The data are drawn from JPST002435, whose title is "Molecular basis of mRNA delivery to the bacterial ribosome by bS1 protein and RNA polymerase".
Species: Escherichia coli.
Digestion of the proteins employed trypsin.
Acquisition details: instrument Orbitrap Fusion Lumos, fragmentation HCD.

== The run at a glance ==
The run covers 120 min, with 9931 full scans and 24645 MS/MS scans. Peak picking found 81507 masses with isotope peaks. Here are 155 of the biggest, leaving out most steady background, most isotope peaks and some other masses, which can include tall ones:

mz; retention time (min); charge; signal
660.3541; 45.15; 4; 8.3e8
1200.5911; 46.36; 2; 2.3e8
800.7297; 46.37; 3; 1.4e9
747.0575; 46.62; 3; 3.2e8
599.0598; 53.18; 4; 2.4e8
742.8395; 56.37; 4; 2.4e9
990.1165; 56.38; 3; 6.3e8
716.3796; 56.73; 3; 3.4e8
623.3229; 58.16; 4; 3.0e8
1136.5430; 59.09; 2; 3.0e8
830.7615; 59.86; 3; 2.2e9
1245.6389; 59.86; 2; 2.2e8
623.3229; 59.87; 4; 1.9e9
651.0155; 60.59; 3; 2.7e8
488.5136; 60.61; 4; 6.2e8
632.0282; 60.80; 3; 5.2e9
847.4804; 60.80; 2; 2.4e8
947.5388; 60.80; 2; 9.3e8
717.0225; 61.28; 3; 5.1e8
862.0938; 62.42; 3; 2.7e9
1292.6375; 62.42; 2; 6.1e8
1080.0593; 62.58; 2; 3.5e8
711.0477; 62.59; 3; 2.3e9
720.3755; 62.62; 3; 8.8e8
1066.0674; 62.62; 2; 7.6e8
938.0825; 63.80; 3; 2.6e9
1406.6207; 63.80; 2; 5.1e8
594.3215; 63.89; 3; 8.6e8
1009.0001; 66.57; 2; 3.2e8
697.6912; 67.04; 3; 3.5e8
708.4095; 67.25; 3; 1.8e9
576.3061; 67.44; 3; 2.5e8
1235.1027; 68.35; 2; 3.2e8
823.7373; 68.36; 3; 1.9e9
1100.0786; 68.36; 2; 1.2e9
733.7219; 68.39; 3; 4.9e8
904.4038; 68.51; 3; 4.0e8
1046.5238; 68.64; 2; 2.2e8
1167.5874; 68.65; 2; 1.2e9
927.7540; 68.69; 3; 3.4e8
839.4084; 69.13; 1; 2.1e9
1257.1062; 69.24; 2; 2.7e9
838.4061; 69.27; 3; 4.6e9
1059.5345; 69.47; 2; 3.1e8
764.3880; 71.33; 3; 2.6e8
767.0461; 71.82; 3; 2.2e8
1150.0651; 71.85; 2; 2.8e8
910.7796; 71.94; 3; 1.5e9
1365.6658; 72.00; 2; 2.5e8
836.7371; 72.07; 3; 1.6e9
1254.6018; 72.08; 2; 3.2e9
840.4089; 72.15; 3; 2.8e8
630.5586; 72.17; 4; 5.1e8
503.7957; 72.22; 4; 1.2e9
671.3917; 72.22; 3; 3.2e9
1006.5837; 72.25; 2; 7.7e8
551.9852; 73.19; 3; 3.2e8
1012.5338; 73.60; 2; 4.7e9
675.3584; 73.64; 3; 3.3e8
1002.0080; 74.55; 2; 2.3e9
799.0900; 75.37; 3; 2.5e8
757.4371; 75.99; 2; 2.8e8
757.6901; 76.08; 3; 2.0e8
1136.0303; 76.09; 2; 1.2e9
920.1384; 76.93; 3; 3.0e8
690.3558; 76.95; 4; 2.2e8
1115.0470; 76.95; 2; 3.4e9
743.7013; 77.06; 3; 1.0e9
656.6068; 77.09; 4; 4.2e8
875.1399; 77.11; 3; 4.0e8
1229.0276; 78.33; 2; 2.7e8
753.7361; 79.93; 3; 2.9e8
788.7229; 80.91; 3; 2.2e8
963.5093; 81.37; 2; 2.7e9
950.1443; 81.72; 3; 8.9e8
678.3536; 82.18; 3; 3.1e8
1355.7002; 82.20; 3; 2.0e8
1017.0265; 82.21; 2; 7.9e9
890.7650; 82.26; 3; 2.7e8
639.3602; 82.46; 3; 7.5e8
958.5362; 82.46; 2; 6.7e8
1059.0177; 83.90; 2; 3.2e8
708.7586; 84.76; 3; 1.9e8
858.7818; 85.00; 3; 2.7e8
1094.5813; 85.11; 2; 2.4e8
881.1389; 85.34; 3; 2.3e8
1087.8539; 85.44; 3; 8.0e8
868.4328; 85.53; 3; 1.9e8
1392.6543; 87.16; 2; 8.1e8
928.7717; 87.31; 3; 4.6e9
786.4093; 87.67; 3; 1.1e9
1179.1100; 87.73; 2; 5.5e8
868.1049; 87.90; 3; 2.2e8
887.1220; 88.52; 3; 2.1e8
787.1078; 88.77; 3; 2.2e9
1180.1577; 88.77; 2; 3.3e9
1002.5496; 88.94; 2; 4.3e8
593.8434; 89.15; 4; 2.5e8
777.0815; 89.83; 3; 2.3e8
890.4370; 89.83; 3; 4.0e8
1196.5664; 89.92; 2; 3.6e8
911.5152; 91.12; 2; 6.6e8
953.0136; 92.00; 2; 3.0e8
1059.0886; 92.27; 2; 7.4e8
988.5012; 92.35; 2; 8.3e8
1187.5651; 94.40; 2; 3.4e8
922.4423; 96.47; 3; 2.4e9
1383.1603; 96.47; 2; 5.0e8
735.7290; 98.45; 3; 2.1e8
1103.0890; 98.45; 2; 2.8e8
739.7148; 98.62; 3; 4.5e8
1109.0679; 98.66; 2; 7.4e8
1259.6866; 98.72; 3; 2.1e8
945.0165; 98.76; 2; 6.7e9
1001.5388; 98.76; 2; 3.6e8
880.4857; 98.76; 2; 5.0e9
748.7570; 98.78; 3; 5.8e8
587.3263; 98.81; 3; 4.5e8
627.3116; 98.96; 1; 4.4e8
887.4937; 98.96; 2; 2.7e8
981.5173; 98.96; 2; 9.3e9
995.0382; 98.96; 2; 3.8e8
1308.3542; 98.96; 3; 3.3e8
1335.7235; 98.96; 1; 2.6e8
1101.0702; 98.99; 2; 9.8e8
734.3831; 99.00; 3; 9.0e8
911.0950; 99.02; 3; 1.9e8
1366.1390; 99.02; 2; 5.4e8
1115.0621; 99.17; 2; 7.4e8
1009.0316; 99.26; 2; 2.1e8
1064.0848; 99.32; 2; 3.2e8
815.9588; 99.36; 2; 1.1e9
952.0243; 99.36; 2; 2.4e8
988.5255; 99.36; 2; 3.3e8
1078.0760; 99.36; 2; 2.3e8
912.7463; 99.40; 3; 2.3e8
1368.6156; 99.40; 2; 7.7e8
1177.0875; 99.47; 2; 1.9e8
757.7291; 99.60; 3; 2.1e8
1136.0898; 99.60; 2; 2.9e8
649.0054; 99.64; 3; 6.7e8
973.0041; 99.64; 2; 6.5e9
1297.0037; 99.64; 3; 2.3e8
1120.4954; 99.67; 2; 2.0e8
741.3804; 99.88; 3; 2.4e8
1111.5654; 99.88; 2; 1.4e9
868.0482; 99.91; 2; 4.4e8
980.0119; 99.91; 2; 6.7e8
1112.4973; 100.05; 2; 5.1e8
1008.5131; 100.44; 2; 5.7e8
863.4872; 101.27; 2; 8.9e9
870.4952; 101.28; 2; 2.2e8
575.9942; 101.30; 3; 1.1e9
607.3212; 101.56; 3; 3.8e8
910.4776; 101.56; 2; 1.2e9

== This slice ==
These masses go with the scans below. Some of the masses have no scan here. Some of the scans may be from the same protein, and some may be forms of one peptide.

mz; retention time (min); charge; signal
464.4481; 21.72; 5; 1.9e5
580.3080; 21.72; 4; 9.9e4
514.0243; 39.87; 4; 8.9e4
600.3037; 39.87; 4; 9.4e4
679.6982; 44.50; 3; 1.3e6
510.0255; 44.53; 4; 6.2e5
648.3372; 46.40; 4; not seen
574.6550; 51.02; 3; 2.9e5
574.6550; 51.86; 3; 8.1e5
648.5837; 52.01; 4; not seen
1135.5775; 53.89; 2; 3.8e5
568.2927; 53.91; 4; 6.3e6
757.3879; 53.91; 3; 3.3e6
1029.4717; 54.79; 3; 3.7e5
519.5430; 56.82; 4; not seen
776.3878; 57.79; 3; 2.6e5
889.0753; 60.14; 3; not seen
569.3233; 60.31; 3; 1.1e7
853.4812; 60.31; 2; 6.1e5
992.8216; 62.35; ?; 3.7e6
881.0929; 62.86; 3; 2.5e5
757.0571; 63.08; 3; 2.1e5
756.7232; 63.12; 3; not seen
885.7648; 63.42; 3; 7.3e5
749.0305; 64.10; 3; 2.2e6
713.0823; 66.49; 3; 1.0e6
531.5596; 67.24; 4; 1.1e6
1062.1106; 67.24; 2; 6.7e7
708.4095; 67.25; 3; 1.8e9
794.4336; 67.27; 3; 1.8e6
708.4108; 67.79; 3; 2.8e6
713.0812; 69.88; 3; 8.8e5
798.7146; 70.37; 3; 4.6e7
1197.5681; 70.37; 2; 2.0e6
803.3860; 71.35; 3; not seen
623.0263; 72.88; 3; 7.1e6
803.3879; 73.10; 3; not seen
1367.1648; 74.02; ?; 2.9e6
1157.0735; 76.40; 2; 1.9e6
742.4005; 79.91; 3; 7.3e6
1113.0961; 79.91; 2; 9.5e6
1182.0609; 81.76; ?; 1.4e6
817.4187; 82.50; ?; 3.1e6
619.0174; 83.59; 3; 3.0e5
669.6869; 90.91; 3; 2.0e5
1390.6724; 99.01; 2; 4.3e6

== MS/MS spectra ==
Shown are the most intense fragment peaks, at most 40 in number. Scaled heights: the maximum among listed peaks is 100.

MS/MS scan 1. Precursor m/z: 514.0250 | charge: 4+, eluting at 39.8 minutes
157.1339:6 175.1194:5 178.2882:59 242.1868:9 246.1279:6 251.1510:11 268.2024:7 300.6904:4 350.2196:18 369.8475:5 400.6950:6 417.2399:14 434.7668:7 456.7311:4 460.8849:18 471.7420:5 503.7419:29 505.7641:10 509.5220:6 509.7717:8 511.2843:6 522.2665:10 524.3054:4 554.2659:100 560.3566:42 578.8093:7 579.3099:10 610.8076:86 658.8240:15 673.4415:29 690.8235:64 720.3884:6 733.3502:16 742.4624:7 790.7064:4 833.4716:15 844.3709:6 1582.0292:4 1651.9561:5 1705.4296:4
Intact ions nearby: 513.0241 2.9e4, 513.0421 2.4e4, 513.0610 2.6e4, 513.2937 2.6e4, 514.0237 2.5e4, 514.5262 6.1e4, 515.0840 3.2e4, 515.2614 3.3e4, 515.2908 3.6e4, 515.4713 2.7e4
Candidate sequences: {"LHVPLIC(cam)ITGRPESSM(ox)AR": 0.90}
Assignments: y_10(2+) 554.2659; y_11(2+) 610.8076; y_12(2+) 690.8235; b_5 560.3566; y_9(2+) 503.7419; b_6 673.4415; b_3 350.2196; y_12(3+) 460.8849; b_7 833.4716; y_12-CH4SO(2+) 658.8240; b_7(2+) 417.2399; b_2 251.1510; y_10-CH4SO(2+) 522.2665; y_11-CH4SO(2+) 13C 579.3099; p-NH3(4+) 509.7717; y_11-CH4SO(2+) 578.8093; p-H2O(4+) 509.5220; y_1 175.1194; y_10(3+) 369.8475; y_9-CH4SO(2+) 471.7420; b_9(2+) 524.3054

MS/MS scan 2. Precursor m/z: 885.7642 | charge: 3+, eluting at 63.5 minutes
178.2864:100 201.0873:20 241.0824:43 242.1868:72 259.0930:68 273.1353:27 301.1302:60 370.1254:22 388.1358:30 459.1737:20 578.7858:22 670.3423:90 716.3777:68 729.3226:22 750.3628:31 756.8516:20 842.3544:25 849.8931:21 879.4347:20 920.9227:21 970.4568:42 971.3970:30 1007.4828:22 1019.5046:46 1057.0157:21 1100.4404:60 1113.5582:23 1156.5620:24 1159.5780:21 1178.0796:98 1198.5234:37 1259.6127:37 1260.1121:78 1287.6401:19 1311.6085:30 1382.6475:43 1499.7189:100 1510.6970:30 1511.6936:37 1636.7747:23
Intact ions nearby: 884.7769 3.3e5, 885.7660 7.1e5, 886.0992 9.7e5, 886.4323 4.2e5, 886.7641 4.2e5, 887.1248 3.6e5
Candidate sequences: {"HYEIVFMVHPDQSEQVPGMIE(me)R": 0.80}
Assignments: y_13 1499.7189; y_20(2+) 1178.0796; y_21(2+) 13C 1260.1121; y_6 716.3777; b_2 301.1302; b_8 1019.5046; b_16(2+) 970.4568; y_21(2+) 1259.6127; y_13(2+) 750.3628; a_2 273.1353; b_9 1156.5620; y_19(2+) 1113.5582; y_14 1636.7747; b_9(2+) 578.7858; y_17(2+) 1007.4828; y_18(2+) 1057.0157; y_10 1159.5780; b_15(2+) 920.9227; y_11 1287.6401

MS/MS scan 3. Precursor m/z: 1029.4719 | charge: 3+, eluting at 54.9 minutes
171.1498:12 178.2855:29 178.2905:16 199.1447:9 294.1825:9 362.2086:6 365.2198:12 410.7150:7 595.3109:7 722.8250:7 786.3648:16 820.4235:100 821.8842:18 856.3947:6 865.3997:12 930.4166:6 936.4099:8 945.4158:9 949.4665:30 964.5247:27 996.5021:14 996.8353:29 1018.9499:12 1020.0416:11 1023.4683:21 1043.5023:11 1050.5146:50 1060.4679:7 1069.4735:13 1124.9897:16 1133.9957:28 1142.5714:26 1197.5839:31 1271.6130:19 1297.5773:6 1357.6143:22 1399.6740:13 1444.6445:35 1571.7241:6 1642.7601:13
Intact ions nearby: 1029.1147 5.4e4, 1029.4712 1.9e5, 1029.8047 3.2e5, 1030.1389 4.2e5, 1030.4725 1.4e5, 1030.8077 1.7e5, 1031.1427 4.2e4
Candidate sequences: {"VVYMENGHIVEQGDASC(cam)FTEPQTEAFK": 0.99}
Assignments: y_7 820.4235; y_9 1050.5146; y_12 1444.6445; y_10 1197.5839; y_8 949.4665; b_20(2+) 1133.9957; b_10 1142.5714; y_11 1357.6143; p-H2O(3+) 1023.4683; b_11 1271.6130; b_15(2+) 821.8842; b_14(2+) 786.3648; b_20-H2O(2+) 1124.9897; b_15 1642.7601; b_12 1399.6740; b_19(2+) 1069.4735; y_3 365.2198; b_18(2+) 1018.9499; b_16(2+) 865.3997; a_2 171.1498; b_9 1043.5023; b_2 199.1447; y_2 294.1825; b_17(2+) 945.4158; b_17-H2O(2+) 936.4099; b_19-H2O(2+) 1060.4679; y_5 595.3109; y_12(2+) 722.8250; y_7(2+) 410.7150; b_3 362.2086; b_14 1571.7241; b_16-H2O(2+) 856.3947; y_23(2+) 1297.5773; b_8 930.4166

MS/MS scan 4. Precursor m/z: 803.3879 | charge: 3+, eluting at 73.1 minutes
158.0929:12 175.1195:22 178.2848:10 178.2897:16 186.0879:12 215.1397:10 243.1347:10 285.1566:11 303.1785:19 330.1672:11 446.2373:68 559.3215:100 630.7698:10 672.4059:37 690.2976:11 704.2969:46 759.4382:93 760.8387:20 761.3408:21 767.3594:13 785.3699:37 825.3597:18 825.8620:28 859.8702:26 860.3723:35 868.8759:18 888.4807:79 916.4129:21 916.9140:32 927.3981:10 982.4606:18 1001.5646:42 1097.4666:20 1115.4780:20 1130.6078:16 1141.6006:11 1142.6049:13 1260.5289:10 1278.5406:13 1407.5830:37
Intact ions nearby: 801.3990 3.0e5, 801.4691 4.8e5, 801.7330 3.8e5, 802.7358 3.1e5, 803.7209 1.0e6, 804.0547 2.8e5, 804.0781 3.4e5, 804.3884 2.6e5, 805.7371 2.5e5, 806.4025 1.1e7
Candidate sequences: {"NAVENHFDTSYELESLLE(me)QR": 0.90}
Assignments: y_4 559.3215; y_6 759.4382; y_7 888.4807; y_3 446.2373; b_12(2+) 704.2969; y_8 1001.5646; y_5 672.4059; b_12 1407.5830; b_15-H2O(2+) 13C 860.3723; b_16-H2O(2+) 13C 916.9140; b_14(2+) 13C 825.8620; b_15-H2O(2+) 859.8702; y_1 175.1195; b_13(2+) 13C 761.3408; b_16-H2O(2+) 916.4129; b_10 1115.4780; b_10-H2O 1097.4666; b_13(2+) 760.8387; y_2 303.1785; b_14(2+) 825.3597; b_15(2+) 868.8759; y_9 1130.6078; b_11 1278.5406; b_2 186.0879; a_2 158.0929; b_3 285.1566; int LES 330.1672; b_8 927.3981; int EL-CO 215.1397; b_11-H2O 1260.5289; int EL 243.1347; b_11-H2O(2+) 630.7698

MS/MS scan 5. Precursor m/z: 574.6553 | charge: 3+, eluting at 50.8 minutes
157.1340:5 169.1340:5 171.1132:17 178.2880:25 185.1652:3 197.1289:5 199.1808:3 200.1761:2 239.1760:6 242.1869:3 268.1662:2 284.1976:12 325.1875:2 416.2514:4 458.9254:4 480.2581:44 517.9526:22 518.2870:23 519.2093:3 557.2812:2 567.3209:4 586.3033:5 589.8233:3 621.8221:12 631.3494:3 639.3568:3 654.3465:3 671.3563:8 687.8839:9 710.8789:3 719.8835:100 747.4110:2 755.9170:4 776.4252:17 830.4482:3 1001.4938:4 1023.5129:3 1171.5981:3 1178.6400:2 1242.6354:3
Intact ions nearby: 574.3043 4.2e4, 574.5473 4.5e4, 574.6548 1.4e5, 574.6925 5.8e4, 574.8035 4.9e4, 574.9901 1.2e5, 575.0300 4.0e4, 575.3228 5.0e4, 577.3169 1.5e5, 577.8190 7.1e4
Candidate sequences: {"AVIPVAGLGMHM(ox)LPATK": 0.50, "AVIPVAGLGM(ox)HMLPATK": 0.35}
The doubt is over which residue is modified.
Assignments under the best match: y_14(2+) 719.8835; y_14(3+) 480.2581; y_15(3+) 13C 518.2870; y_15(3+) 517.9526; b_2 171.1132; y_15(2+) 776.4252; b_3 284.1976; y_12(2+) 621.8221; y_14-CH4SO(2+) 687.8839; y_13(2+) 671.3563; int PV-CO 169.1340; y_11(2+) 586.3033; int PV 197.1289; y_9 1001.4938; y_4 416.2514; y_12-CH4SO(2+) 589.8233; y_14-H2O(2+) 710.8789; y_12 1242.6354; y_13-CH4SO(2+) 639.3568; y_11 1171.5981; y_12-CH4SO 1178.6400; int PVAG 325.1875; int PVA 268.1662

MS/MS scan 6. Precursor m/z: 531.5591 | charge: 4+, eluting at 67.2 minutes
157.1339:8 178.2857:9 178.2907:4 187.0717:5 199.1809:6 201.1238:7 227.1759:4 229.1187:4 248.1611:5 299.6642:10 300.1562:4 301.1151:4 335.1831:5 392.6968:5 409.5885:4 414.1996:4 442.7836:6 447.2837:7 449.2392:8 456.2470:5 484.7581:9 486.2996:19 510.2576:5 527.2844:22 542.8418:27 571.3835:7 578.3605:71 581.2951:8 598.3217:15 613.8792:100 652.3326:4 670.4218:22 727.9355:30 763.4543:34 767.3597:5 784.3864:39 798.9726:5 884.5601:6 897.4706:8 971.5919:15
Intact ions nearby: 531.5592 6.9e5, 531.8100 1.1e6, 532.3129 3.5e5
Candidate sequences: {"LLDNAAADLAAISGQKPLITK": 0.99}
Assignments: y_12(2+) 613.8792; y_11(2+) 578.3605; b_8 784.3864; y_15(2+) 763.4543; y_14(2+) 727.9355; y_10(2+) 542.8418; y_13(2+) 670.4218; b_5 527.2844; y_9(2+) 486.2996; b_6 598.3217; y_9 971.5919; b_9 897.4706; b_6-NH3 581.2951; y_13(3+) 447.2837; y_5 571.3835; int IS 201.1238; y_8(2+) 442.7836; y_8 884.5601; a_2 199.1809; y_16(2+) 798.9726; int AD 187.0717; y_2 248.1611; b_8-NH3 767.3597; b_5-NH3 510.2576; b_4 456.2470; b_7-NH3 652.3326; y_12(3+) 409.5885; int DNA 301.1151; int LD 229.1187; b_2 227.1759; int ADL 300.1562; int LDNA 414.1996

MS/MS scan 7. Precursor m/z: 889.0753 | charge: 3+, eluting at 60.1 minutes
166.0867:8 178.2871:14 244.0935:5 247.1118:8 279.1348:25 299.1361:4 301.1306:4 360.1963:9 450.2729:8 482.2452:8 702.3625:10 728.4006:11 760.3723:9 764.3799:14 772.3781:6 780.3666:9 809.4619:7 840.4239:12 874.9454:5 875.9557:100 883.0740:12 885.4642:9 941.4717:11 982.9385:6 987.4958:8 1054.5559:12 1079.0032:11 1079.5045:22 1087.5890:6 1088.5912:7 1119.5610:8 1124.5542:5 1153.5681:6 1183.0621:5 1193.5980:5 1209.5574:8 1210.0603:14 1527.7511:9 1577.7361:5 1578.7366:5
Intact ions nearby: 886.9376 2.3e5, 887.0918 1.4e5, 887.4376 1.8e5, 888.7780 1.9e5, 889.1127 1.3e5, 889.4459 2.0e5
Candidate sequences: none found

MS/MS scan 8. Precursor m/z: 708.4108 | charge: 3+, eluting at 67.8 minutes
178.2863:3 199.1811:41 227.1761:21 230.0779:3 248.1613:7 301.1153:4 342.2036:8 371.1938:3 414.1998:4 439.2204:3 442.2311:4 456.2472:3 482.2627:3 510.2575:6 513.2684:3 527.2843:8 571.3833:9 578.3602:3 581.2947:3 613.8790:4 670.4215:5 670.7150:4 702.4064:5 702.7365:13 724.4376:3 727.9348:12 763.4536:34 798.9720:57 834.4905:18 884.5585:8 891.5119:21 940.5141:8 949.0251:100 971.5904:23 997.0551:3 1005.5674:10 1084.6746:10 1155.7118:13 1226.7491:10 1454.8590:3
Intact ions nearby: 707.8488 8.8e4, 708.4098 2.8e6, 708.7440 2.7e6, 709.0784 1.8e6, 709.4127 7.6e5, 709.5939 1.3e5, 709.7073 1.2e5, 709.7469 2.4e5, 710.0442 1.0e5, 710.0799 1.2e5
The same neutral mass as scan 6, in a different charge state. Recurring here: that scan's y_8, y_9, y_11(2+), y_12(2+), y_13(2+), y_14(2+), y_15(2+) and y_16(2+).
Candidate sequences: {"LLDNAAADLAAISGQKPLITK": 0.99}
Assignments: y_19(2+) 949.0251; y_16(2+) 798.9720; a_2 199.1811; y_15(2+) 763.4536; y_9 971.5904; y_18(2+) 891.5119; b_2 227.1761; y_17(2+) 834.4905; p-NH3(3+) 702.7365; y_11 1155.7118; y_14(2+) 727.9348; y_20(2+) 1005.5674; y_12 1226.7491; y_10 1084.6746; y_5 571.3833; b_5 527.2843; y_8 884.5585; b_3 342.2036; y_19-NH3(2+) 940.5141; y_2 248.1613; b_5-NH3 510.2575; y_13(2+) 670.4215; p-H2O(3+) 702.4064; int DNA 301.1153; int LDNA 414.1998; y_12(2+) 613.8790; y_20(3+) 670.7150; int DN 230.0779; b_6-NH3 581.2947; b_4-NH3 439.2204; b_4 456.2472; y_20-NH3(2+) 997.0551; int AADL 371.1938; y_14 1454.8590; y_11(2+) 578.3602

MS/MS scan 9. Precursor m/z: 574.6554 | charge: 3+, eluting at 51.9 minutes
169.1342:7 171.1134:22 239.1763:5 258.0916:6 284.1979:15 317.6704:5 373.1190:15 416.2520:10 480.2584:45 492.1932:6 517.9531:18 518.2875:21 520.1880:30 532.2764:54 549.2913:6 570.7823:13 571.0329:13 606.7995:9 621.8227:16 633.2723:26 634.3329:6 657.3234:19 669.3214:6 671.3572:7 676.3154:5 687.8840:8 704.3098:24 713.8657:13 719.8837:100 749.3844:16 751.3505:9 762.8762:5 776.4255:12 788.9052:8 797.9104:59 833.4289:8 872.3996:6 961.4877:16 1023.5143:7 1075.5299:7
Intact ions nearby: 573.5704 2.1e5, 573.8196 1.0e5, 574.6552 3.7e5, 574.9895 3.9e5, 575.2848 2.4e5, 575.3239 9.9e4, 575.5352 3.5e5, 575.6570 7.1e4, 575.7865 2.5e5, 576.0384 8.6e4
Candidate sequences: {"AVIPVAGLGM(ox)HMLPATK": 0.55, "AVIPVAGLGMHM(ox)LPATK": 0.35}
The doubt is over which residue is modified.
Assignments under the best match: y_14(2+) 719.8837; y_14(3+) 480.2584; b_2 171.1134; y_15(3+) 13C 518.2875; y_15(3+) 517.9531; y_12(2+) 621.8227; b_3 284.1979; y_15(2+) 776.4255; y_4 416.2520; y_14-CH4SO(2+) 687.8840; y_13(2+) 671.3572

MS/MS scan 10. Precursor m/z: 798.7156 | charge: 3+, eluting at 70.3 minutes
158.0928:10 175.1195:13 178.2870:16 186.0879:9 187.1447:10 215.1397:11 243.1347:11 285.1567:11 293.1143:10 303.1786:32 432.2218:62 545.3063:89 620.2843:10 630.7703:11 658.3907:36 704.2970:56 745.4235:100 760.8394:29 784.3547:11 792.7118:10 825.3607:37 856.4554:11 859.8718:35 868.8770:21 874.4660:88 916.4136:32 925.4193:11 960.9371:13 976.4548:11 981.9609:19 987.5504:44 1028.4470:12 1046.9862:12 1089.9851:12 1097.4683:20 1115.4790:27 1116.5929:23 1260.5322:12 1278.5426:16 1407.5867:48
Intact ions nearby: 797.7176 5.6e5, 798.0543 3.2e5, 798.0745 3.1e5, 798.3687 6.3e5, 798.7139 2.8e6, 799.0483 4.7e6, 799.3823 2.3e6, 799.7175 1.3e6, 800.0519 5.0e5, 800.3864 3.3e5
Relative to scan 4, the neutral mass is about 14.02 Da lighter. Recurring here: that scan's b_11, b_12, b_12(2+), b_13(2+), b_14(2+), b_15(2+), y_1 and y_2. Shifted by that mass: that scan's y_3 to 432.2218, y_4 to 545.3063, y_5 to 658.3907, y_6 to 745.4235, y_7 to 874.4660.
Candidate sequences: {"NAVENHFDTSYELESLLEQR": 0.99}
Assignments: y_6 745.4235; y_4 545.3063; y_7 874.4660; y_3 432.2218; b_12(2+) 704.2970; b_12 1407.5867; y_8 987.5504; b_14(2+) 825.3607; y_5 658.3907; b_15-H2O(2+) 859.8718; y_2 303.1786; b_16-H2O(2+) 916.4136; b_13(2+) 760.8394; b_10 1115.4790; y_9 1116.5929; b_15(2+) 868.8770; b_10-H2O 1097.4683; b_17(2+) 981.9609; b_11 1278.5426; y_1 175.1195; b_9 1028.4470; y_17-NH3(2+) 1046.9862; b_11-H2O 1260.5322; int EL-CO 215.1397; b_16(2+) 925.4193; int EL 243.1347; b_3 285.1567; y_7-H2O 856.4554; b_11-H2O(2+) 630.7703; int YE 293.1143; a_2 158.0928; p-H2O(3+) 792.7118; b_2 186.0879

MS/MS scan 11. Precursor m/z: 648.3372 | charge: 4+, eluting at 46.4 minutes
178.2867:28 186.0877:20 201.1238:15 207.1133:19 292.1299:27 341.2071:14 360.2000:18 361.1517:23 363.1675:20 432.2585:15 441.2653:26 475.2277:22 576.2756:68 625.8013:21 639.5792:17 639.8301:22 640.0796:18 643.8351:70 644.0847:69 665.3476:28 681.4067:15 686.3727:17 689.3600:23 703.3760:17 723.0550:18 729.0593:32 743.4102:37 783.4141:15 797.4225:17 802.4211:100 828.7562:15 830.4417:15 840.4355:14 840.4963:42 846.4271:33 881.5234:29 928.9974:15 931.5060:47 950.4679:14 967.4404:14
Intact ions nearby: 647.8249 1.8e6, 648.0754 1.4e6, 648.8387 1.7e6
Candidate sequences: {"ANGYQSLHTSMIGPHGVPVEVQIR": 0.90}
Assignments: y_22(3+) 802.4211; p-H2O(4+) 643.8351; p-NH3(4+) 644.0847; y_7 840.4963; y_20(3+) 729.0593; b_2 186.0877; y_19(3+) 686.3727; y_21(3+) 783.4141; y_17(2+) 928.9974; y_23(3+) 840.4355

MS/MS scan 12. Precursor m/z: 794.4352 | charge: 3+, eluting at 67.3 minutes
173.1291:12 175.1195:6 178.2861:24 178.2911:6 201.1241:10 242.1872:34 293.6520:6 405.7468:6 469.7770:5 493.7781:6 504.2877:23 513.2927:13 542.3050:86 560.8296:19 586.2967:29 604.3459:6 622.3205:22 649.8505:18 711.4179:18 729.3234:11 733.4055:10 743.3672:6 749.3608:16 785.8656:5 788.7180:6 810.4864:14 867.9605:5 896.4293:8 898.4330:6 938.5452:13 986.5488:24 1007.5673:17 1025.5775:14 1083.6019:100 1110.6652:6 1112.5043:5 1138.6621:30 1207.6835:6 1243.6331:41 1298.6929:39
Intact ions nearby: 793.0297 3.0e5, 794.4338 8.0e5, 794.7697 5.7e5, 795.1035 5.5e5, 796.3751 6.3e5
Candidate sequences: {"RQLLAEVQSIC(cam)PPGVTIMNVR": 0.90}
Assignments: y_10 1083.6019; y_10(2+) 542.3050; y_11 1243.6331; b_11 1298.6929; b_10 1138.6621; y_9 986.5488; b_9-H2O(2+) 504.2877; y_11(2+) 622.3205; b_10-H2O(2+) 560.8296; b_11(2+) 649.8505; b_6 711.4179; b_9-H2O 1007.5673; b_9 1025.5775; b_7 810.4864; b_9(2+) 513.2927; b_8 938.5452; int SI-CO 173.1291; int SI 201.1241; y_6 733.4055; y_9(2+) 493.7781; a_10 1110.6652; y_1 175.1195; b_7(2+) 405.7468; b_8(2+) 469.7770

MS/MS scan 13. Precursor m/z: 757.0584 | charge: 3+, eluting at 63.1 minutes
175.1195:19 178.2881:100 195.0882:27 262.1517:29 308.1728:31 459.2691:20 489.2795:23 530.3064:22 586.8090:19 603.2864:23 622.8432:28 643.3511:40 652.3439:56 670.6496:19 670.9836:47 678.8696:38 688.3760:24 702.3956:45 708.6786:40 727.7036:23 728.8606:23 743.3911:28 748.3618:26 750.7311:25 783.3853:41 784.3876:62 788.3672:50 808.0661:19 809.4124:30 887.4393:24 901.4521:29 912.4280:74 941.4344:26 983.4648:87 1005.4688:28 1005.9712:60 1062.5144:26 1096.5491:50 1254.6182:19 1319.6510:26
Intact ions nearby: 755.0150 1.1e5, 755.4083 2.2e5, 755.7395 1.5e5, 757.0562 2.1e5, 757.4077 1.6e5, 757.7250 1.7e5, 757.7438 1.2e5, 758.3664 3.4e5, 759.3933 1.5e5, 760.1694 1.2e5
Candidate sequences: {"GHIPSPLPSQSALAEMYNISR with an M+1 precursor": 0.99}
Assignments: y_8 983.4648; y_7 912.4280; y_6 13C 784.3876; y_5 652.3439; y_9 1096.5491; b_7 702.3956; y_6 783.3853; b_13(2+) 643.3511; b_14(2+) 678.8696; b_3 308.1728; y_2 262.1517; b_15(2+) 743.3911; b_2 195.0882; y_4 489.2795; y_1 175.1195; y_11 1254.6182; b_12(2+) 586.8090

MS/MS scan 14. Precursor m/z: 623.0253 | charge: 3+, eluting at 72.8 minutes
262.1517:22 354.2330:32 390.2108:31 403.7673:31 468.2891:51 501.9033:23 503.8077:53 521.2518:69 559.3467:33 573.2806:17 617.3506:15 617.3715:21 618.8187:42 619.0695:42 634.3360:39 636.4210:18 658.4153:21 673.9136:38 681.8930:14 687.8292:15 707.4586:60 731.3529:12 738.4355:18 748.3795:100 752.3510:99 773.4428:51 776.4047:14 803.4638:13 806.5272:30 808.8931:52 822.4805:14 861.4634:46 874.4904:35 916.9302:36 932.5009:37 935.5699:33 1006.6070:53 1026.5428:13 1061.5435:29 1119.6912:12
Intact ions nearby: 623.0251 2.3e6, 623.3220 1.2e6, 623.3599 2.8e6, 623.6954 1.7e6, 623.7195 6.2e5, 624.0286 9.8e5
Candidate sequences: {"VRPGILAVEALNLMQSR": 0.99}
Assignments: y_6 748.3795; y_4 521.2518; b_7 707.4586; b_10(2+) 503.8077; b_10 1006.6070; b_9(2+) 468.2891; y_7 861.4634; y_5 634.3360; b_13(2+) 673.9136; y_8 932.5009; b_9 935.5699; b_7(2+) 354.2330; b_8(2+) 403.7673; y_3 390.2108; b_8 806.5272; y_9 1061.5435; y_2 262.1517; b_12(2+) 617.3715; b_6 636.4210; p-NH3(3+) 617.3506; b_15(2+) 803.4638; y_6-NH3 731.3529; b_11 1119.6912

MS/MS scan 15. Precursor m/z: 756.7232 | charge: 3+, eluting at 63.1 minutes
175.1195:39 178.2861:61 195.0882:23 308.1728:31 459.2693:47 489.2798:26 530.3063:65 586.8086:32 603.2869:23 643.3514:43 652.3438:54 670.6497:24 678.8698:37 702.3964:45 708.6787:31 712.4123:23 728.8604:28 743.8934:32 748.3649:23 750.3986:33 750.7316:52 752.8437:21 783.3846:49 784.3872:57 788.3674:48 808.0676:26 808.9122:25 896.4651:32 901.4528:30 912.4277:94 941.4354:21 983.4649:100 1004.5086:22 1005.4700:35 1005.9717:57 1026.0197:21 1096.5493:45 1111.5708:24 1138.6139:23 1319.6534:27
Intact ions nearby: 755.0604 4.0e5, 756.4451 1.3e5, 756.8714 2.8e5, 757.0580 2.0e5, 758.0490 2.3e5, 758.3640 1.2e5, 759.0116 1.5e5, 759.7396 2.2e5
Candidate sequences: {"GHIPSPLPSQSALAEMYNISR": 0.99}
Assignments: y_8 983.4649; y_7 912.4277; y_5 652.3438; y_6 783.3846; y_9 1096.5493; b_7 702.3964; b_13(2+) 643.3514; y_1 175.1195; b_14(2+) 678.8698; b_12(2+) 586.8086; b_3 308.1728; y_4 489.2798; b_16(2+) 808.9122; b_2 195.0882

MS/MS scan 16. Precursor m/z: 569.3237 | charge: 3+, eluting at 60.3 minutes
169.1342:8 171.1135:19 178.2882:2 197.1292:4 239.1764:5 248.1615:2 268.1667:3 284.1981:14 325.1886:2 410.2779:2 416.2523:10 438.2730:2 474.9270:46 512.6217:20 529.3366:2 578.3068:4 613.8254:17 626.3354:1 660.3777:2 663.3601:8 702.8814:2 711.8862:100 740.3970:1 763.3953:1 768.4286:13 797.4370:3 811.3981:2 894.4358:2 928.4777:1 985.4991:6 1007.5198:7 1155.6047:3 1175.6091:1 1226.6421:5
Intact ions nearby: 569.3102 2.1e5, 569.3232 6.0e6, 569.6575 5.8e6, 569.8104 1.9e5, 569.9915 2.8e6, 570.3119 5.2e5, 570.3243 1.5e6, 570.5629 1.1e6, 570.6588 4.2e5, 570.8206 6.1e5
Candidate sequences: {"AVIPVAGLGMHMLPATK": 0.99}
Assignments: y_14(2+) 711.8862; y_14(3+) 474.9270; y_15(3+) 512.6217; b_2 171.1135; y_12(2+) 613.8254; b_3 284.1981; y_15(2+) 768.4286; y_4 416.2523; int PV-CO 169.1342; y_13(2+) 663.3601; y_9 985.4991; y_12 1226.6421; int PV 197.1292; y_11(2+) 578.3068; y_11 1155.6047; y_7 797.4370; int PVA 268.1667; y_6 660.3777; y_2 248.1615; y_5 529.3366; int PVAGL 438.2730; int PVAG 325.1886; y_14-H2O(2+) 702.8814; y_8 928.4777

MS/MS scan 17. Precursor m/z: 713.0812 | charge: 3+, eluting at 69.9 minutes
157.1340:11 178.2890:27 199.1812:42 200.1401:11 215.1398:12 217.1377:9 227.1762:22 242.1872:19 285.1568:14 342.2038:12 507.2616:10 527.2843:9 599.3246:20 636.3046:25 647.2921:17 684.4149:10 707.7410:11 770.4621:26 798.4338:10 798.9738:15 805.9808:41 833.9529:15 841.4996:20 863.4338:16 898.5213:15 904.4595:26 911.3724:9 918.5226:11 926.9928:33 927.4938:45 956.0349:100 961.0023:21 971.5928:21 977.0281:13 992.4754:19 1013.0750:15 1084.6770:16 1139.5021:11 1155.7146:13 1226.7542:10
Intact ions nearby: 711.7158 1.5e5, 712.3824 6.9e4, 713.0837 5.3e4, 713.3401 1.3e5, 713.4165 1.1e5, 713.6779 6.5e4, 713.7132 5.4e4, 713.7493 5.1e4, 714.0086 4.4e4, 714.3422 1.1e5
Candidate sequences: not identified

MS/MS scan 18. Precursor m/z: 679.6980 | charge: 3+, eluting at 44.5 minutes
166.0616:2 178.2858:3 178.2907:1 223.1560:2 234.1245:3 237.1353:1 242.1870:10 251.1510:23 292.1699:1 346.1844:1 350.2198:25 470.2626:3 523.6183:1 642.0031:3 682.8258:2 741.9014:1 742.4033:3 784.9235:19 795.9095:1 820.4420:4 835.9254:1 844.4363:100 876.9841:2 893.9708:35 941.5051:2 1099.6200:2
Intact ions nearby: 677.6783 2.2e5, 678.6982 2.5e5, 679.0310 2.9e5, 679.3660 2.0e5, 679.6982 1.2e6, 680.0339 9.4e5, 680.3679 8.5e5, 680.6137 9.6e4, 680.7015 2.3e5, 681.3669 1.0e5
Compared with scan 1, the neutral mass is about 16.00 Da lighter. The peaks in common include that scan's b_2 and b_3. Moved by the same mass, divided by the ion's charge: scan 1's y_12(2+) to 682.8258.
Candidate sequences: {"LHVPLIC(cam)ITGRPESSMAR": 0.60}
Assignments: y_15(2+) 844.4363; y_16(2+) 893.9708; b_3 350.2198; b_2 251.1510; y_17(3+) 642.0031; a_2 223.1560; y_12(2+) 682.8258; y_14(2+) 795.9095; y_15-NH3(2+) 835.9254; int HV 237.1353

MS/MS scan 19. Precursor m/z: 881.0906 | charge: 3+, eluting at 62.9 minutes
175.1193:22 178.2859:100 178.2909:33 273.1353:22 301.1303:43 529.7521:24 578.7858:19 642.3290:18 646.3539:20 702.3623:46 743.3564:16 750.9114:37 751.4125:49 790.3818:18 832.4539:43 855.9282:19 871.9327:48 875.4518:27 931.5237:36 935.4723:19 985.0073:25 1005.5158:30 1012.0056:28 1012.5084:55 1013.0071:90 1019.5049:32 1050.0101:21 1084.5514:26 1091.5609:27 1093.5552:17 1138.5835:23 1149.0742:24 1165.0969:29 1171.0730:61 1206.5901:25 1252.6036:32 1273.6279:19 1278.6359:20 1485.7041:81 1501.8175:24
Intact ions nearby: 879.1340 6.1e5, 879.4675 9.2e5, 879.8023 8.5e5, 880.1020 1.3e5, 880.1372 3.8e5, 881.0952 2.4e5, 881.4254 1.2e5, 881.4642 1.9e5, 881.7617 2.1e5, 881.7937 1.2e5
Candidate sequences: {"HYEIVFMVHPDQSEQVPGMIER": 0.90}
Assignments: y_13 1485.7041; y_20(2+) 1171.0730; y_6 702.3623; b_2 301.1303; y_21(2+) 1252.6036; b_8 1019.5049; a_2 273.1353; y_1 175.1193; y_18(2+) 1050.0101; b_9(2+) 578.7858; y_11 1273.6279; b_5 642.3290; y_13(2+) 743.3564

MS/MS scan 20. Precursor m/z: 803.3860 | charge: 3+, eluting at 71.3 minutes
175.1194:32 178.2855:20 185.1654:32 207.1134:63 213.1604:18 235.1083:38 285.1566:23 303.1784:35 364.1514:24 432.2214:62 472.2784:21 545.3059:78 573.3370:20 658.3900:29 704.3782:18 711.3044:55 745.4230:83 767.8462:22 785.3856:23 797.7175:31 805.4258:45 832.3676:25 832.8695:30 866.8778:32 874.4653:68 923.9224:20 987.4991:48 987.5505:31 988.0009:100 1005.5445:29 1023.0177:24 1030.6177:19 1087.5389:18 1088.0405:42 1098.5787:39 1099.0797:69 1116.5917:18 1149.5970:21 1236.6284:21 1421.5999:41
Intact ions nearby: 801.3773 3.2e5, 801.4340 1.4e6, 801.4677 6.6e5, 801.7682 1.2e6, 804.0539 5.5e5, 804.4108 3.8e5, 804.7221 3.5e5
Same precursor as scan 4, but 2 min earlier. A modification may sit on another residue here, which would move the fragments between the two sites. Recurring here: that scan's b_3, y_1 and y_2.
Candidate sequences: {"NAVE(me)NHFDTSYELESLLEQR": 0.55, "NAVENHFD(me)TSYELESLLEQR": 0.25}
The doubt is over which residue is modified.
Assignments under the best match: y_6 745.4230; y_4 545.3059; y_7 874.4653; y_3 432.2214; b_12(2+) 711.3044; b_12 1421.5999; y_9-H2O 1098.5787; y_2 303.1784; y_1 175.1194; b_15-H2O(2+) 866.8778; p-NH3(3+) 797.7175; y_8 987.5505; b_14(2+) 13C 832.8695; y_5 658.3900; b_14(2+) 832.3676; int FDT 364.1514; b_3 285.1566; b_13(2+) 767.8462; y_9 1116.5917

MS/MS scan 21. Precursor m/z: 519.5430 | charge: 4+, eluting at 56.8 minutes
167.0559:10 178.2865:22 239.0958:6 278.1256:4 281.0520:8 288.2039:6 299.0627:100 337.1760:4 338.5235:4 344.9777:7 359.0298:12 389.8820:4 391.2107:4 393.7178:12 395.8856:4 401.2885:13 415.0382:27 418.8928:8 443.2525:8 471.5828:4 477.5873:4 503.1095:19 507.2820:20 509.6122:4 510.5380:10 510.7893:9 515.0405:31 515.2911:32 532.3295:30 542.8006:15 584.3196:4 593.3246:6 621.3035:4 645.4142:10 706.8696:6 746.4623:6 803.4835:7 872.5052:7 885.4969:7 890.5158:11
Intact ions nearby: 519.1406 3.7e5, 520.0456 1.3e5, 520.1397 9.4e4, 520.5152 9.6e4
Candidate sequences: {"HLGHVELVQATSGTLMILR": 0.99}
Assignments: p-NH3(4+) 515.2911; p-H2O(4+) 515.0405; y_4 532.3295; b_9(2+) 507.2820; b_10(2+) 542.8006; y_3 401.2885; b_7(2+) 393.7178; y_8 890.5158; y_5 645.4142; b_8(2+) 443.2525; y_8-H2O 872.5052; y_7 803.4835; b_8 885.4969; y_2 288.2039; b_11(2+) 593.3246; b_14-H2O(2+) 706.8696; y_6 746.4623; b_11-H2O(2+) 584.3196; b_6(2+) 337.1760; b_11(3+) 395.8856; b_9(3+) 338.5235; b_14(3+) 477.5873

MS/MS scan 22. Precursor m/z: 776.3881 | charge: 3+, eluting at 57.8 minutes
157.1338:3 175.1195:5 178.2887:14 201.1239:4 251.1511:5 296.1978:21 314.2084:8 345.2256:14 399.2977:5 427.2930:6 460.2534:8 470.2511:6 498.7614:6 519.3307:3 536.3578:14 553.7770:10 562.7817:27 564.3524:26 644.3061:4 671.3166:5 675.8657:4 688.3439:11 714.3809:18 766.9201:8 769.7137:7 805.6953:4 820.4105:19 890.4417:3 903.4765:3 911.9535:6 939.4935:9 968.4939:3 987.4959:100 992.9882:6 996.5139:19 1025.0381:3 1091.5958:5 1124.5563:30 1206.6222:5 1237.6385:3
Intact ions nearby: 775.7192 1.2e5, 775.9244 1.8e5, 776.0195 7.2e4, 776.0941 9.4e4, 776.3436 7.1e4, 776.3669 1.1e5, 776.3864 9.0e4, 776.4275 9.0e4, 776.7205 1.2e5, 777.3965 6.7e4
Candidate sequences: {"LFQNGQPVDGFQGPQPEEAIR": 0.90}
Assignments: y_15(2+) 820.4105; y_9 996.5139; y_6 714.3809; b_6 688.3439; y_8 939.4935; y_9(2+) 498.7614; y_8(2+) 470.2511; y_1 175.1195; b_6-NH3 671.3166; int PVDGFQ 644.3061

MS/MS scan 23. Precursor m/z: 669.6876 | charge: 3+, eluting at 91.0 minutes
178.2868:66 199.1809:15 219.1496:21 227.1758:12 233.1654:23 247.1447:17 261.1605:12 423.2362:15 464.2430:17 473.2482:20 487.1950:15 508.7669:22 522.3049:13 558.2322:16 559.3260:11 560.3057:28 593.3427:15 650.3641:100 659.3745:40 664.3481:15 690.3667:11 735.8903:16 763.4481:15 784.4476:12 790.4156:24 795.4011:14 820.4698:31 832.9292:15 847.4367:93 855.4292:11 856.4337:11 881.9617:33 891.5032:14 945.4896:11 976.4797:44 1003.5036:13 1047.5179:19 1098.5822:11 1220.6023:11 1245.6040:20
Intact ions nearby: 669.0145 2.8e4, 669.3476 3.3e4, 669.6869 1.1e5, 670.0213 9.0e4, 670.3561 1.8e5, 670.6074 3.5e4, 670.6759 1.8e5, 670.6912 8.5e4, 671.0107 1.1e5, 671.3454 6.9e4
Candidate sequences: {"LLEEC(cam)PLFNAGIGAVFTR": 0.99}
Assignments: y_6 650.3641; y_8 820.4698; y_3 423.2362; a_2 199.1809; y_7 763.4481; y_5 593.3427; y_9 891.5032; y_4 522.3049; b_2 227.1758; b_7 13C 856.4337; b_7 855.4292
Another precursor seems to contribute: LFAQVMATTAEGMVNDALK [z=3] - b_2 261.1605; b_5 559.3260; y_5 560.3057; y_6 659.3745; b_6 690.3667; y_7 790.4156; y_8 847.4367; y_9 976.4797; y_10 1047.5179; b_12 1220.6023

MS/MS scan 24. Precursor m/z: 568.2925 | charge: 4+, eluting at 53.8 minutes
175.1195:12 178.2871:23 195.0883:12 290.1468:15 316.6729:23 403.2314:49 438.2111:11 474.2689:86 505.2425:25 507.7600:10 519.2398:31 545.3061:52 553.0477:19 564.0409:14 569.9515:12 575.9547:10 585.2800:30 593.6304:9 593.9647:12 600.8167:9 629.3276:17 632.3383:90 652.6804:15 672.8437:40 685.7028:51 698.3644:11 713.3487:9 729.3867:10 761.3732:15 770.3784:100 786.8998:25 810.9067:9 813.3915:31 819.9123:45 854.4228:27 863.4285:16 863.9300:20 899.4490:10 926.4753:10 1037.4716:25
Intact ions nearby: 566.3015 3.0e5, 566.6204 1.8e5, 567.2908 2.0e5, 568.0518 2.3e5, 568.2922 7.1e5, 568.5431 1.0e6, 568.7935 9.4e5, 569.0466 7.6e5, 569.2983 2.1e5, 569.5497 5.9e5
Candidate sequences: {"GHTAAFIDLSGPKDEVSAALDR": 0.99}
Assignments: b_15(2+) 770.3784; y_6 632.3383; y_4 474.2689; y_5 545.3061; y_3 403.2314; b_16(2+) 819.9123; y_13(2+) 672.8437; b_8 813.3915; b_6 585.2800; b_17-H2O(2+) 854.4228; y_15(2+) 786.8998; y_6(2+) 316.6729; b_17(2+) 13C 863.9300; y_12(2+) 629.3276; b_17(2+) 863.4285; b_15-H2O(2+) 761.3732; y_2 290.1468; p-NH3(4+) 564.0409; b_2 195.0883; y_1 175.1195; b_7 698.3644; b_5 438.2111; b_17(3+) 575.9547; b_9 926.4753; y_14(2+) 729.3867; y_11(2+) 600.8167; b_16-H2O(2+) 810.9067

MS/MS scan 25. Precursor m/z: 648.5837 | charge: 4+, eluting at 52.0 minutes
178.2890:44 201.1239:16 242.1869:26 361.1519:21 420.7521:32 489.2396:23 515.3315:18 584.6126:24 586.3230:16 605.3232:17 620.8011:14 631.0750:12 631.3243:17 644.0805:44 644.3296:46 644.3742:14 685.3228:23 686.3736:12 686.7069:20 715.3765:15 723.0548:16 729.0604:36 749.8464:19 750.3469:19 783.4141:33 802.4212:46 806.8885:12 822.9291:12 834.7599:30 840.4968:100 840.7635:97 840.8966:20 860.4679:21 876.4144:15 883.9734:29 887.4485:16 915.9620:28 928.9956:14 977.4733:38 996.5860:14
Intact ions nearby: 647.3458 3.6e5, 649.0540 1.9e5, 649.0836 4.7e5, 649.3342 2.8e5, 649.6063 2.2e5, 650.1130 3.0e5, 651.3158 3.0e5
Relative to scan 11, this peptide measures about 0.99 Da heavier. The peaks in common include scan 11's y_7, y_17(2+), y_19(3+), y_20(3+), y_21(3+) and y_22(3+). Moved by the same mass, divided by the ion's charge: scan 11's y_23(3+) to 840.7635.
Candidate sequences: {"AN(deam)GYQSLHTSMIGPHGVPVEVQIR": 0.80}
Assignments: y_7 840.4968; y_23(3+) 840.7635; p-NH3(4+) 644.3296; y_22(3+) 802.4212; p-H2O(4+) 644.0805; y_20(3+) 729.0604; y_21(3+) 783.4141; y_7(2+) 420.7521; b_17(3+) 584.6126; y_16(2+) 860.4679; y_19(3+) 13C 686.7069; y_4 515.3315; int SL 201.1239; b_17(2+) 876.4144; y_9 996.5860; y_5 644.3742; y_17(2+) 928.9956; y_19(3+) 686.3736

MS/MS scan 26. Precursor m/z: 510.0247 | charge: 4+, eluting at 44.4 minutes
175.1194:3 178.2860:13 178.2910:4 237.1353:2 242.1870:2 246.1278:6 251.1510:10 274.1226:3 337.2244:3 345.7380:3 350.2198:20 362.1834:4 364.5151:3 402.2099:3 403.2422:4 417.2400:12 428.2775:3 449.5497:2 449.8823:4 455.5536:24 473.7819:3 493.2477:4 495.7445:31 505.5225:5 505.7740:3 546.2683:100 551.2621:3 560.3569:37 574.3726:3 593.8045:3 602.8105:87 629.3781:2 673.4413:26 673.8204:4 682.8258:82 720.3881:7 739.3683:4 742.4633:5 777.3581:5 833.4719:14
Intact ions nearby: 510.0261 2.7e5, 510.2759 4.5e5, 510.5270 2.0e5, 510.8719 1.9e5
Against scan 1, this peptide measures about 16.00 Da lighter. Recurring here: that scan's b_2, b_3, b_5, b_6, b_7, b_7(2+) and y_1. Moved by the same mass, divided by the ion's charge: scan 1's y_9(2+) to 495.7445, y_10(2+) to 546.2683, y_10(3+) to 364.5151, y_11(2+) to 602.8105, y_12(2+) to 682.8258.
Candidate sequences: {"LHVPLIC(cam)ITGRPESSMAR": 0.99}
Assignments: y_10(2+) 546.2683; y_11(2+) 602.8105; y_12(2+) 682.8258; b_5 560.3569; y_9(2+) 495.7445; b_6 673.4413; y_12(3+) 455.5536; b_3 350.2198; b_7 833.4719; b_7(2+) 417.2400; b_2 251.1510; int IC(cam)-CO 246.1278; y_7 777.3581; p-H2O(4+) 505.5225; y_13(3+) 493.2477; y_13(2+) 739.3683; y_12-H2O(2+) 673.8204; y_10(3+) 364.5151; y_11(3+) 402.2099; b_6(2+) 337.2244; y_1 175.1194; y_5 551.2621; int IC(cam) 274.1226; p-NH3(4+) 505.7740; y_11-H2O(2+) 593.8045; b_8(2+) 473.7819; int HV 237.1353

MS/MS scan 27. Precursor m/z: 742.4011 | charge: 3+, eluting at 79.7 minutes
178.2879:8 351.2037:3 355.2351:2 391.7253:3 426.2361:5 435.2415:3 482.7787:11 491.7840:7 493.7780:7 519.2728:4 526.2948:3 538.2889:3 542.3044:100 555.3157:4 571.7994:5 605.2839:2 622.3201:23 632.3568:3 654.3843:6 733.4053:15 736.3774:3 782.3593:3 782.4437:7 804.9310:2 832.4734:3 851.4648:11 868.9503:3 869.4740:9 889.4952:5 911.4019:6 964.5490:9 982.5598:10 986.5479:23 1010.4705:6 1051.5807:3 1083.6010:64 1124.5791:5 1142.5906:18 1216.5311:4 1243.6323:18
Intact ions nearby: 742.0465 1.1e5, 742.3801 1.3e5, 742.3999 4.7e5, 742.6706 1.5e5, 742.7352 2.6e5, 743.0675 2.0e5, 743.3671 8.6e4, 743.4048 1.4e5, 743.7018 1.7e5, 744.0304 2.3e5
Relative to scan 12, the neutral mass is about 156.10 Da lighter. Shared peaks include that scan's y_6, y_9, y_9(2+), y_10, y_10(2+), y_11 and y_11(2+). Moved by the same mass: scan 12's b_6 to 555.3157 (b_5 here), b_7 to 654.3843 (b_6 here), b_8 to 782.4437 (b_7 here), b_9 to 869.4740 (b_8 here), b_10 to 982.5598 (b_9 here).
Candidate sequences: {"QLLAEVQSIC(cam)PPGVTIMNVR": 0.99}
Assignments: y_10(2+) 542.3044; y_10 1083.6010; y_9 986.5479; y_11(2+) 622.3201; b_10 1142.5906; y_11 1243.6323; y_6 733.4053; b_8-H2O 851.4648; b_9 982.5598; b_9-H2O 964.5490; b_8 869.4740; b_7 782.4437; y_9(2+) 493.7780; b_6 654.3843; b_10-H2O 1124.5791; y_8 889.4952; y_4 519.2728; b_5 555.3157; b_5-NH3 538.2889; int PPGV 351.2037; y_7 832.4734; y_5 632.3568; b_3 355.2351

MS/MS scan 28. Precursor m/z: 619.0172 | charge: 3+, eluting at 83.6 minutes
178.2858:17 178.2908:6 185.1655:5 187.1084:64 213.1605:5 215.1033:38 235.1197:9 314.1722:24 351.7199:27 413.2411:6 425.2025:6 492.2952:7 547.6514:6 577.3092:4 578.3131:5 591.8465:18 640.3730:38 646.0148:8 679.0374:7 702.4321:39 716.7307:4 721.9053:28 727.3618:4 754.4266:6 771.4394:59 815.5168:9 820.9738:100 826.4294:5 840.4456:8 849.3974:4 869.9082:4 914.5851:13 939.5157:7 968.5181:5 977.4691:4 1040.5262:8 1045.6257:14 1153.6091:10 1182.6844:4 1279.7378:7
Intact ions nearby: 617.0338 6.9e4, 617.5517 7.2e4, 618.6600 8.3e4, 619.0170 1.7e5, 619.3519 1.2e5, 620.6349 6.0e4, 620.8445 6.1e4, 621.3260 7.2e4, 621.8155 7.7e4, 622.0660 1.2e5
Candidate sequences: no reliable match

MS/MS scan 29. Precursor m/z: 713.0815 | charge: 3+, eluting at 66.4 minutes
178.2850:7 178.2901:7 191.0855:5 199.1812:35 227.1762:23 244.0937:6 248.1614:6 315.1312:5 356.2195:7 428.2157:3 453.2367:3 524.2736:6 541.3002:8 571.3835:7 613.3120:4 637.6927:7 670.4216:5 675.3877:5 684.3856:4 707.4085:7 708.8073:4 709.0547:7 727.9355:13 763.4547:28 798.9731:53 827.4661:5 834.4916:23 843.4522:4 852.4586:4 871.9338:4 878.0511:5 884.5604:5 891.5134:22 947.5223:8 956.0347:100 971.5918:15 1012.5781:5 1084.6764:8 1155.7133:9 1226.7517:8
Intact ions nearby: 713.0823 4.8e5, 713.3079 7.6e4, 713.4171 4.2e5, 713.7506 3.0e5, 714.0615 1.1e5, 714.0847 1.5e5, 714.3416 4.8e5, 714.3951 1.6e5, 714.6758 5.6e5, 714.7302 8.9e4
Candidate sequences: no peptide assigned

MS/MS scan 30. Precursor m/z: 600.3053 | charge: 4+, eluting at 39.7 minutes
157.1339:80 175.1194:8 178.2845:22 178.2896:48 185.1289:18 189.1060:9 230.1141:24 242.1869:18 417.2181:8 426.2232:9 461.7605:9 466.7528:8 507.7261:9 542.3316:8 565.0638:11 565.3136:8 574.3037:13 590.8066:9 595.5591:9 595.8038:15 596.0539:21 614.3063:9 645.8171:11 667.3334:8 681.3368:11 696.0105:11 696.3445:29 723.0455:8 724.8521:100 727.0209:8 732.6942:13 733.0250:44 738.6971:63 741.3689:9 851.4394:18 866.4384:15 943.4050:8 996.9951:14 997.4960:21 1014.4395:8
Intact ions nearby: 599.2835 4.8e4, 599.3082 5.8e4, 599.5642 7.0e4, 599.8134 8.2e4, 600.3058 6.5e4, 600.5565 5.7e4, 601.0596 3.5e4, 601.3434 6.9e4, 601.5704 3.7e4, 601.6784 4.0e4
Candidate sequences: {"ALQSHLNSVSATWHAFGQTTNK": 0.90}
Assignments: y_13(2+) 724.8521; a_2 157.1339; y_20(3+) 738.6971; int QT 230.1141; p-NH3(4+) 596.0539; b_8 851.4394; b_2 185.1289; p-H2O(4+) 595.8038; y_8 866.4384; y_11(2+) 645.8171; y_19(3+) 696.0105; y_12(2+) 681.3368; b_8(2+) 426.2232; b_9-H2O(2+) 466.7528; b_8-H2O(2+) 417.2181

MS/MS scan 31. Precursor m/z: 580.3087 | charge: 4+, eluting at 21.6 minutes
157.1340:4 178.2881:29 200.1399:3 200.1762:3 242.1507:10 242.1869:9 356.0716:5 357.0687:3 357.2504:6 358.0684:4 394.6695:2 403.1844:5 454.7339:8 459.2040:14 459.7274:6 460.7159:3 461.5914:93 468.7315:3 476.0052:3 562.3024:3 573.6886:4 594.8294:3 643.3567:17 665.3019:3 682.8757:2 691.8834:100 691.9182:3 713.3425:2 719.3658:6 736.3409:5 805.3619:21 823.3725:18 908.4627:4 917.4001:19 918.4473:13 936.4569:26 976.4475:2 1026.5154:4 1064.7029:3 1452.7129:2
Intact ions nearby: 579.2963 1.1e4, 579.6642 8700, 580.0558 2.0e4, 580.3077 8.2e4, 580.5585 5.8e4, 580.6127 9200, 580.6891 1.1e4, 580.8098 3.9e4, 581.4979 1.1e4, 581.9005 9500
Candidate sequences: {"NLQHGDASIPPATQSHGHLPIK": 0.90}
Assignments: y_13(2+) 691.8834; y_13(3+) 461.5914; b_9 936.4569; b_8-H2O 805.3619; b_8 823.3725; y_12(2+) 643.3567; b_9-H2O 918.4473; int LQ 242.1507; y_2-H2O 242.1869; y_3 357.2504; b_9-H2O(2+) 459.7274; b_8-H2O(2+) 403.1844; b_7 736.3409; a_9 908.4627; b_9(2+) 468.7315; y_11(2+) 594.8294; a_2 200.1399; b_6 665.3019; y_13-H2O(2+) 682.8757

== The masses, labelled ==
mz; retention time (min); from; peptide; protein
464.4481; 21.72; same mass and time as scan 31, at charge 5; NLQHGDASIPPATQSHGHLPIK; spoT
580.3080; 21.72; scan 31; NLQHGDASIPPATQSHGHLPIK; spoT
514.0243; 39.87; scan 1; LHVPLIC(cam)ITGRPESSM(ox)AR; kdsD
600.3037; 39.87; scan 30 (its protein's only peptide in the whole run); ALQSHLNSVSATWHAFGQTTNK; nanR (rests on one peptide)
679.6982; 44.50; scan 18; LHVPLIC(cam)ITGRPESSMAR (uncertain); kdsD, if the peptide is right
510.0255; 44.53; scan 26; LHVPLIC(cam)ITGRPESSMAR; kdsD
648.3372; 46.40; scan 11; ANGYQSLHTSMIGPHGVPVEVQIR; spoT
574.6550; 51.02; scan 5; AVIPVAGLGMHM(ox)LPATK (site uncertain); galF
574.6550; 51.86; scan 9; AVIPVAGLGM(ox)HMLPATK (site uncertain); galF
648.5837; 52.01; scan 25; AN(deam)GYQSLHTSMIGPHGVPVEVQIR (uncertain); spoT, if the peptide is right
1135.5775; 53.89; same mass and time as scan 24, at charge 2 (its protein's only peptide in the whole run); GHTAAFIDLSGPKDEVSAALDR; dcd (rests on one peptide)
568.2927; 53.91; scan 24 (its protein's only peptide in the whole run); GHTAAFIDLSGPKDEVSAALDR; dcd (rests on one peptide)
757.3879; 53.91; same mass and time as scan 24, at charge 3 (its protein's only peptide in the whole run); GHTAAFIDLSGPKDEVSAALDR; dcd (rests on one peptide)
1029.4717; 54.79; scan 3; VVYMENGHIVEQGDASC(cam)FTEPQTEAFK; artP
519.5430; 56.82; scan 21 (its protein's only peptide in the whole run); HLGHVELVQATSGTLMILR; rlmD (rests on one peptide)
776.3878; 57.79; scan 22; LFQNGQPVDGFQGPQPEEAIR; cnoX
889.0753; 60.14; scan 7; unlabelled; -
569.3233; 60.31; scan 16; AVIPVAGLGMHMLPATK; galF
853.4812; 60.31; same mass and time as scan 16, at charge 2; AVIPVAGLGMHMLPATK; galF
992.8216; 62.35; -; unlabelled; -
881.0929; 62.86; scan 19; HYEIVFMVHPDQSEQVPGMIER; rpsF
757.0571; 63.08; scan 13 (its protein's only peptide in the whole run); GHIPSPLPSQSALAEMYNISR with an M+1 precursor; lgoR (rests on one peptide)
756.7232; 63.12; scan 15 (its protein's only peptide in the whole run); GHIPSPLPSQSALAEMYNISR; lgoR (rests on one peptide)
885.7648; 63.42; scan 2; HYEIVFMVHPDQSEQVPGMIE(me)R (uncertain); rpsF, if the peptide is right
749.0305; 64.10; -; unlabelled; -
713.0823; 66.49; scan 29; unlabelled; -
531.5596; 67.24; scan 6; LLDNAAADLAAISGQKPLITK; rplE
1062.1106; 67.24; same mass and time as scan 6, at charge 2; LLDNAAADLAAISGQKPLITK; rplE
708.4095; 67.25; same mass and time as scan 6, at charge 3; LLDNAAADLAAISGQKPLITK; rplE
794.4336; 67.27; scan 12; RQLLAEVQSIC(cam)PPGVTIMNVR; galF
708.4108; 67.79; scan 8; LLDNAAADLAAISGQKPLITK; rplE
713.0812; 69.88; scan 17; unlabelled; -
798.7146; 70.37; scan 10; NAVENHFDTSYELESLLEQR; galF
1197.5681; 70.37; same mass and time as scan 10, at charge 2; NAVENHFDTSYELESLLEQR; galF
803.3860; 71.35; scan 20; NAVE(me)NHFDTSYELESLLEQR (uncertain); galF, if the peptide is right
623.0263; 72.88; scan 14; VRPGILAVEALNLMQSR; kdsD
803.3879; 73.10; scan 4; NAVENHFDTSYELESLLE(me)QR; galF
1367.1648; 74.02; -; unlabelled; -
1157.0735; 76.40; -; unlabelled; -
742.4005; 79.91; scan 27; QLLAEVQSIC(cam)PPGVTIMNVR; galF
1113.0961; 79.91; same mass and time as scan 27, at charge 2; QLLAEVQSIC(cam)PPGVTIMNVR; galF
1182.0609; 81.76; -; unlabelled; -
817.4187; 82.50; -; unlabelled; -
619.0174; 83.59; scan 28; unlabelled; -
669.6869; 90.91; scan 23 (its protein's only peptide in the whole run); LLEEC(cam)PLFNAGIGAVFTR; iaaA (rests on one peptide)
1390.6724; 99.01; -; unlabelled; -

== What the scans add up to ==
- Scans 1, 14 and 26: 2 peptides of Arabinose 5-phosphate isomerase KdsD (kdsD, P45395). These scans cover residues 122-139 and 284-300 of its 328 residues. Scan 18 may belong here too.
- Scans 4, 5, 9, 10, 12, 16 and 27: 4 peptides of UTP--glucose-1-phosphate uridylyltransferase (galF, P0AAB7). These scans cover residues 6-22, 61-80 and 83-103 of its 297 residues. Scan 20 may belong here too.
- Scans 11 and 31: 2 peptides of Guanosine-3',5'-bis(diphosphate) 3'-pyrophosphohydrolase (spoT, P0AG25). These scans cover residues 300-323 and 540-561 of its 702 residues. Scan 25 may belong here too.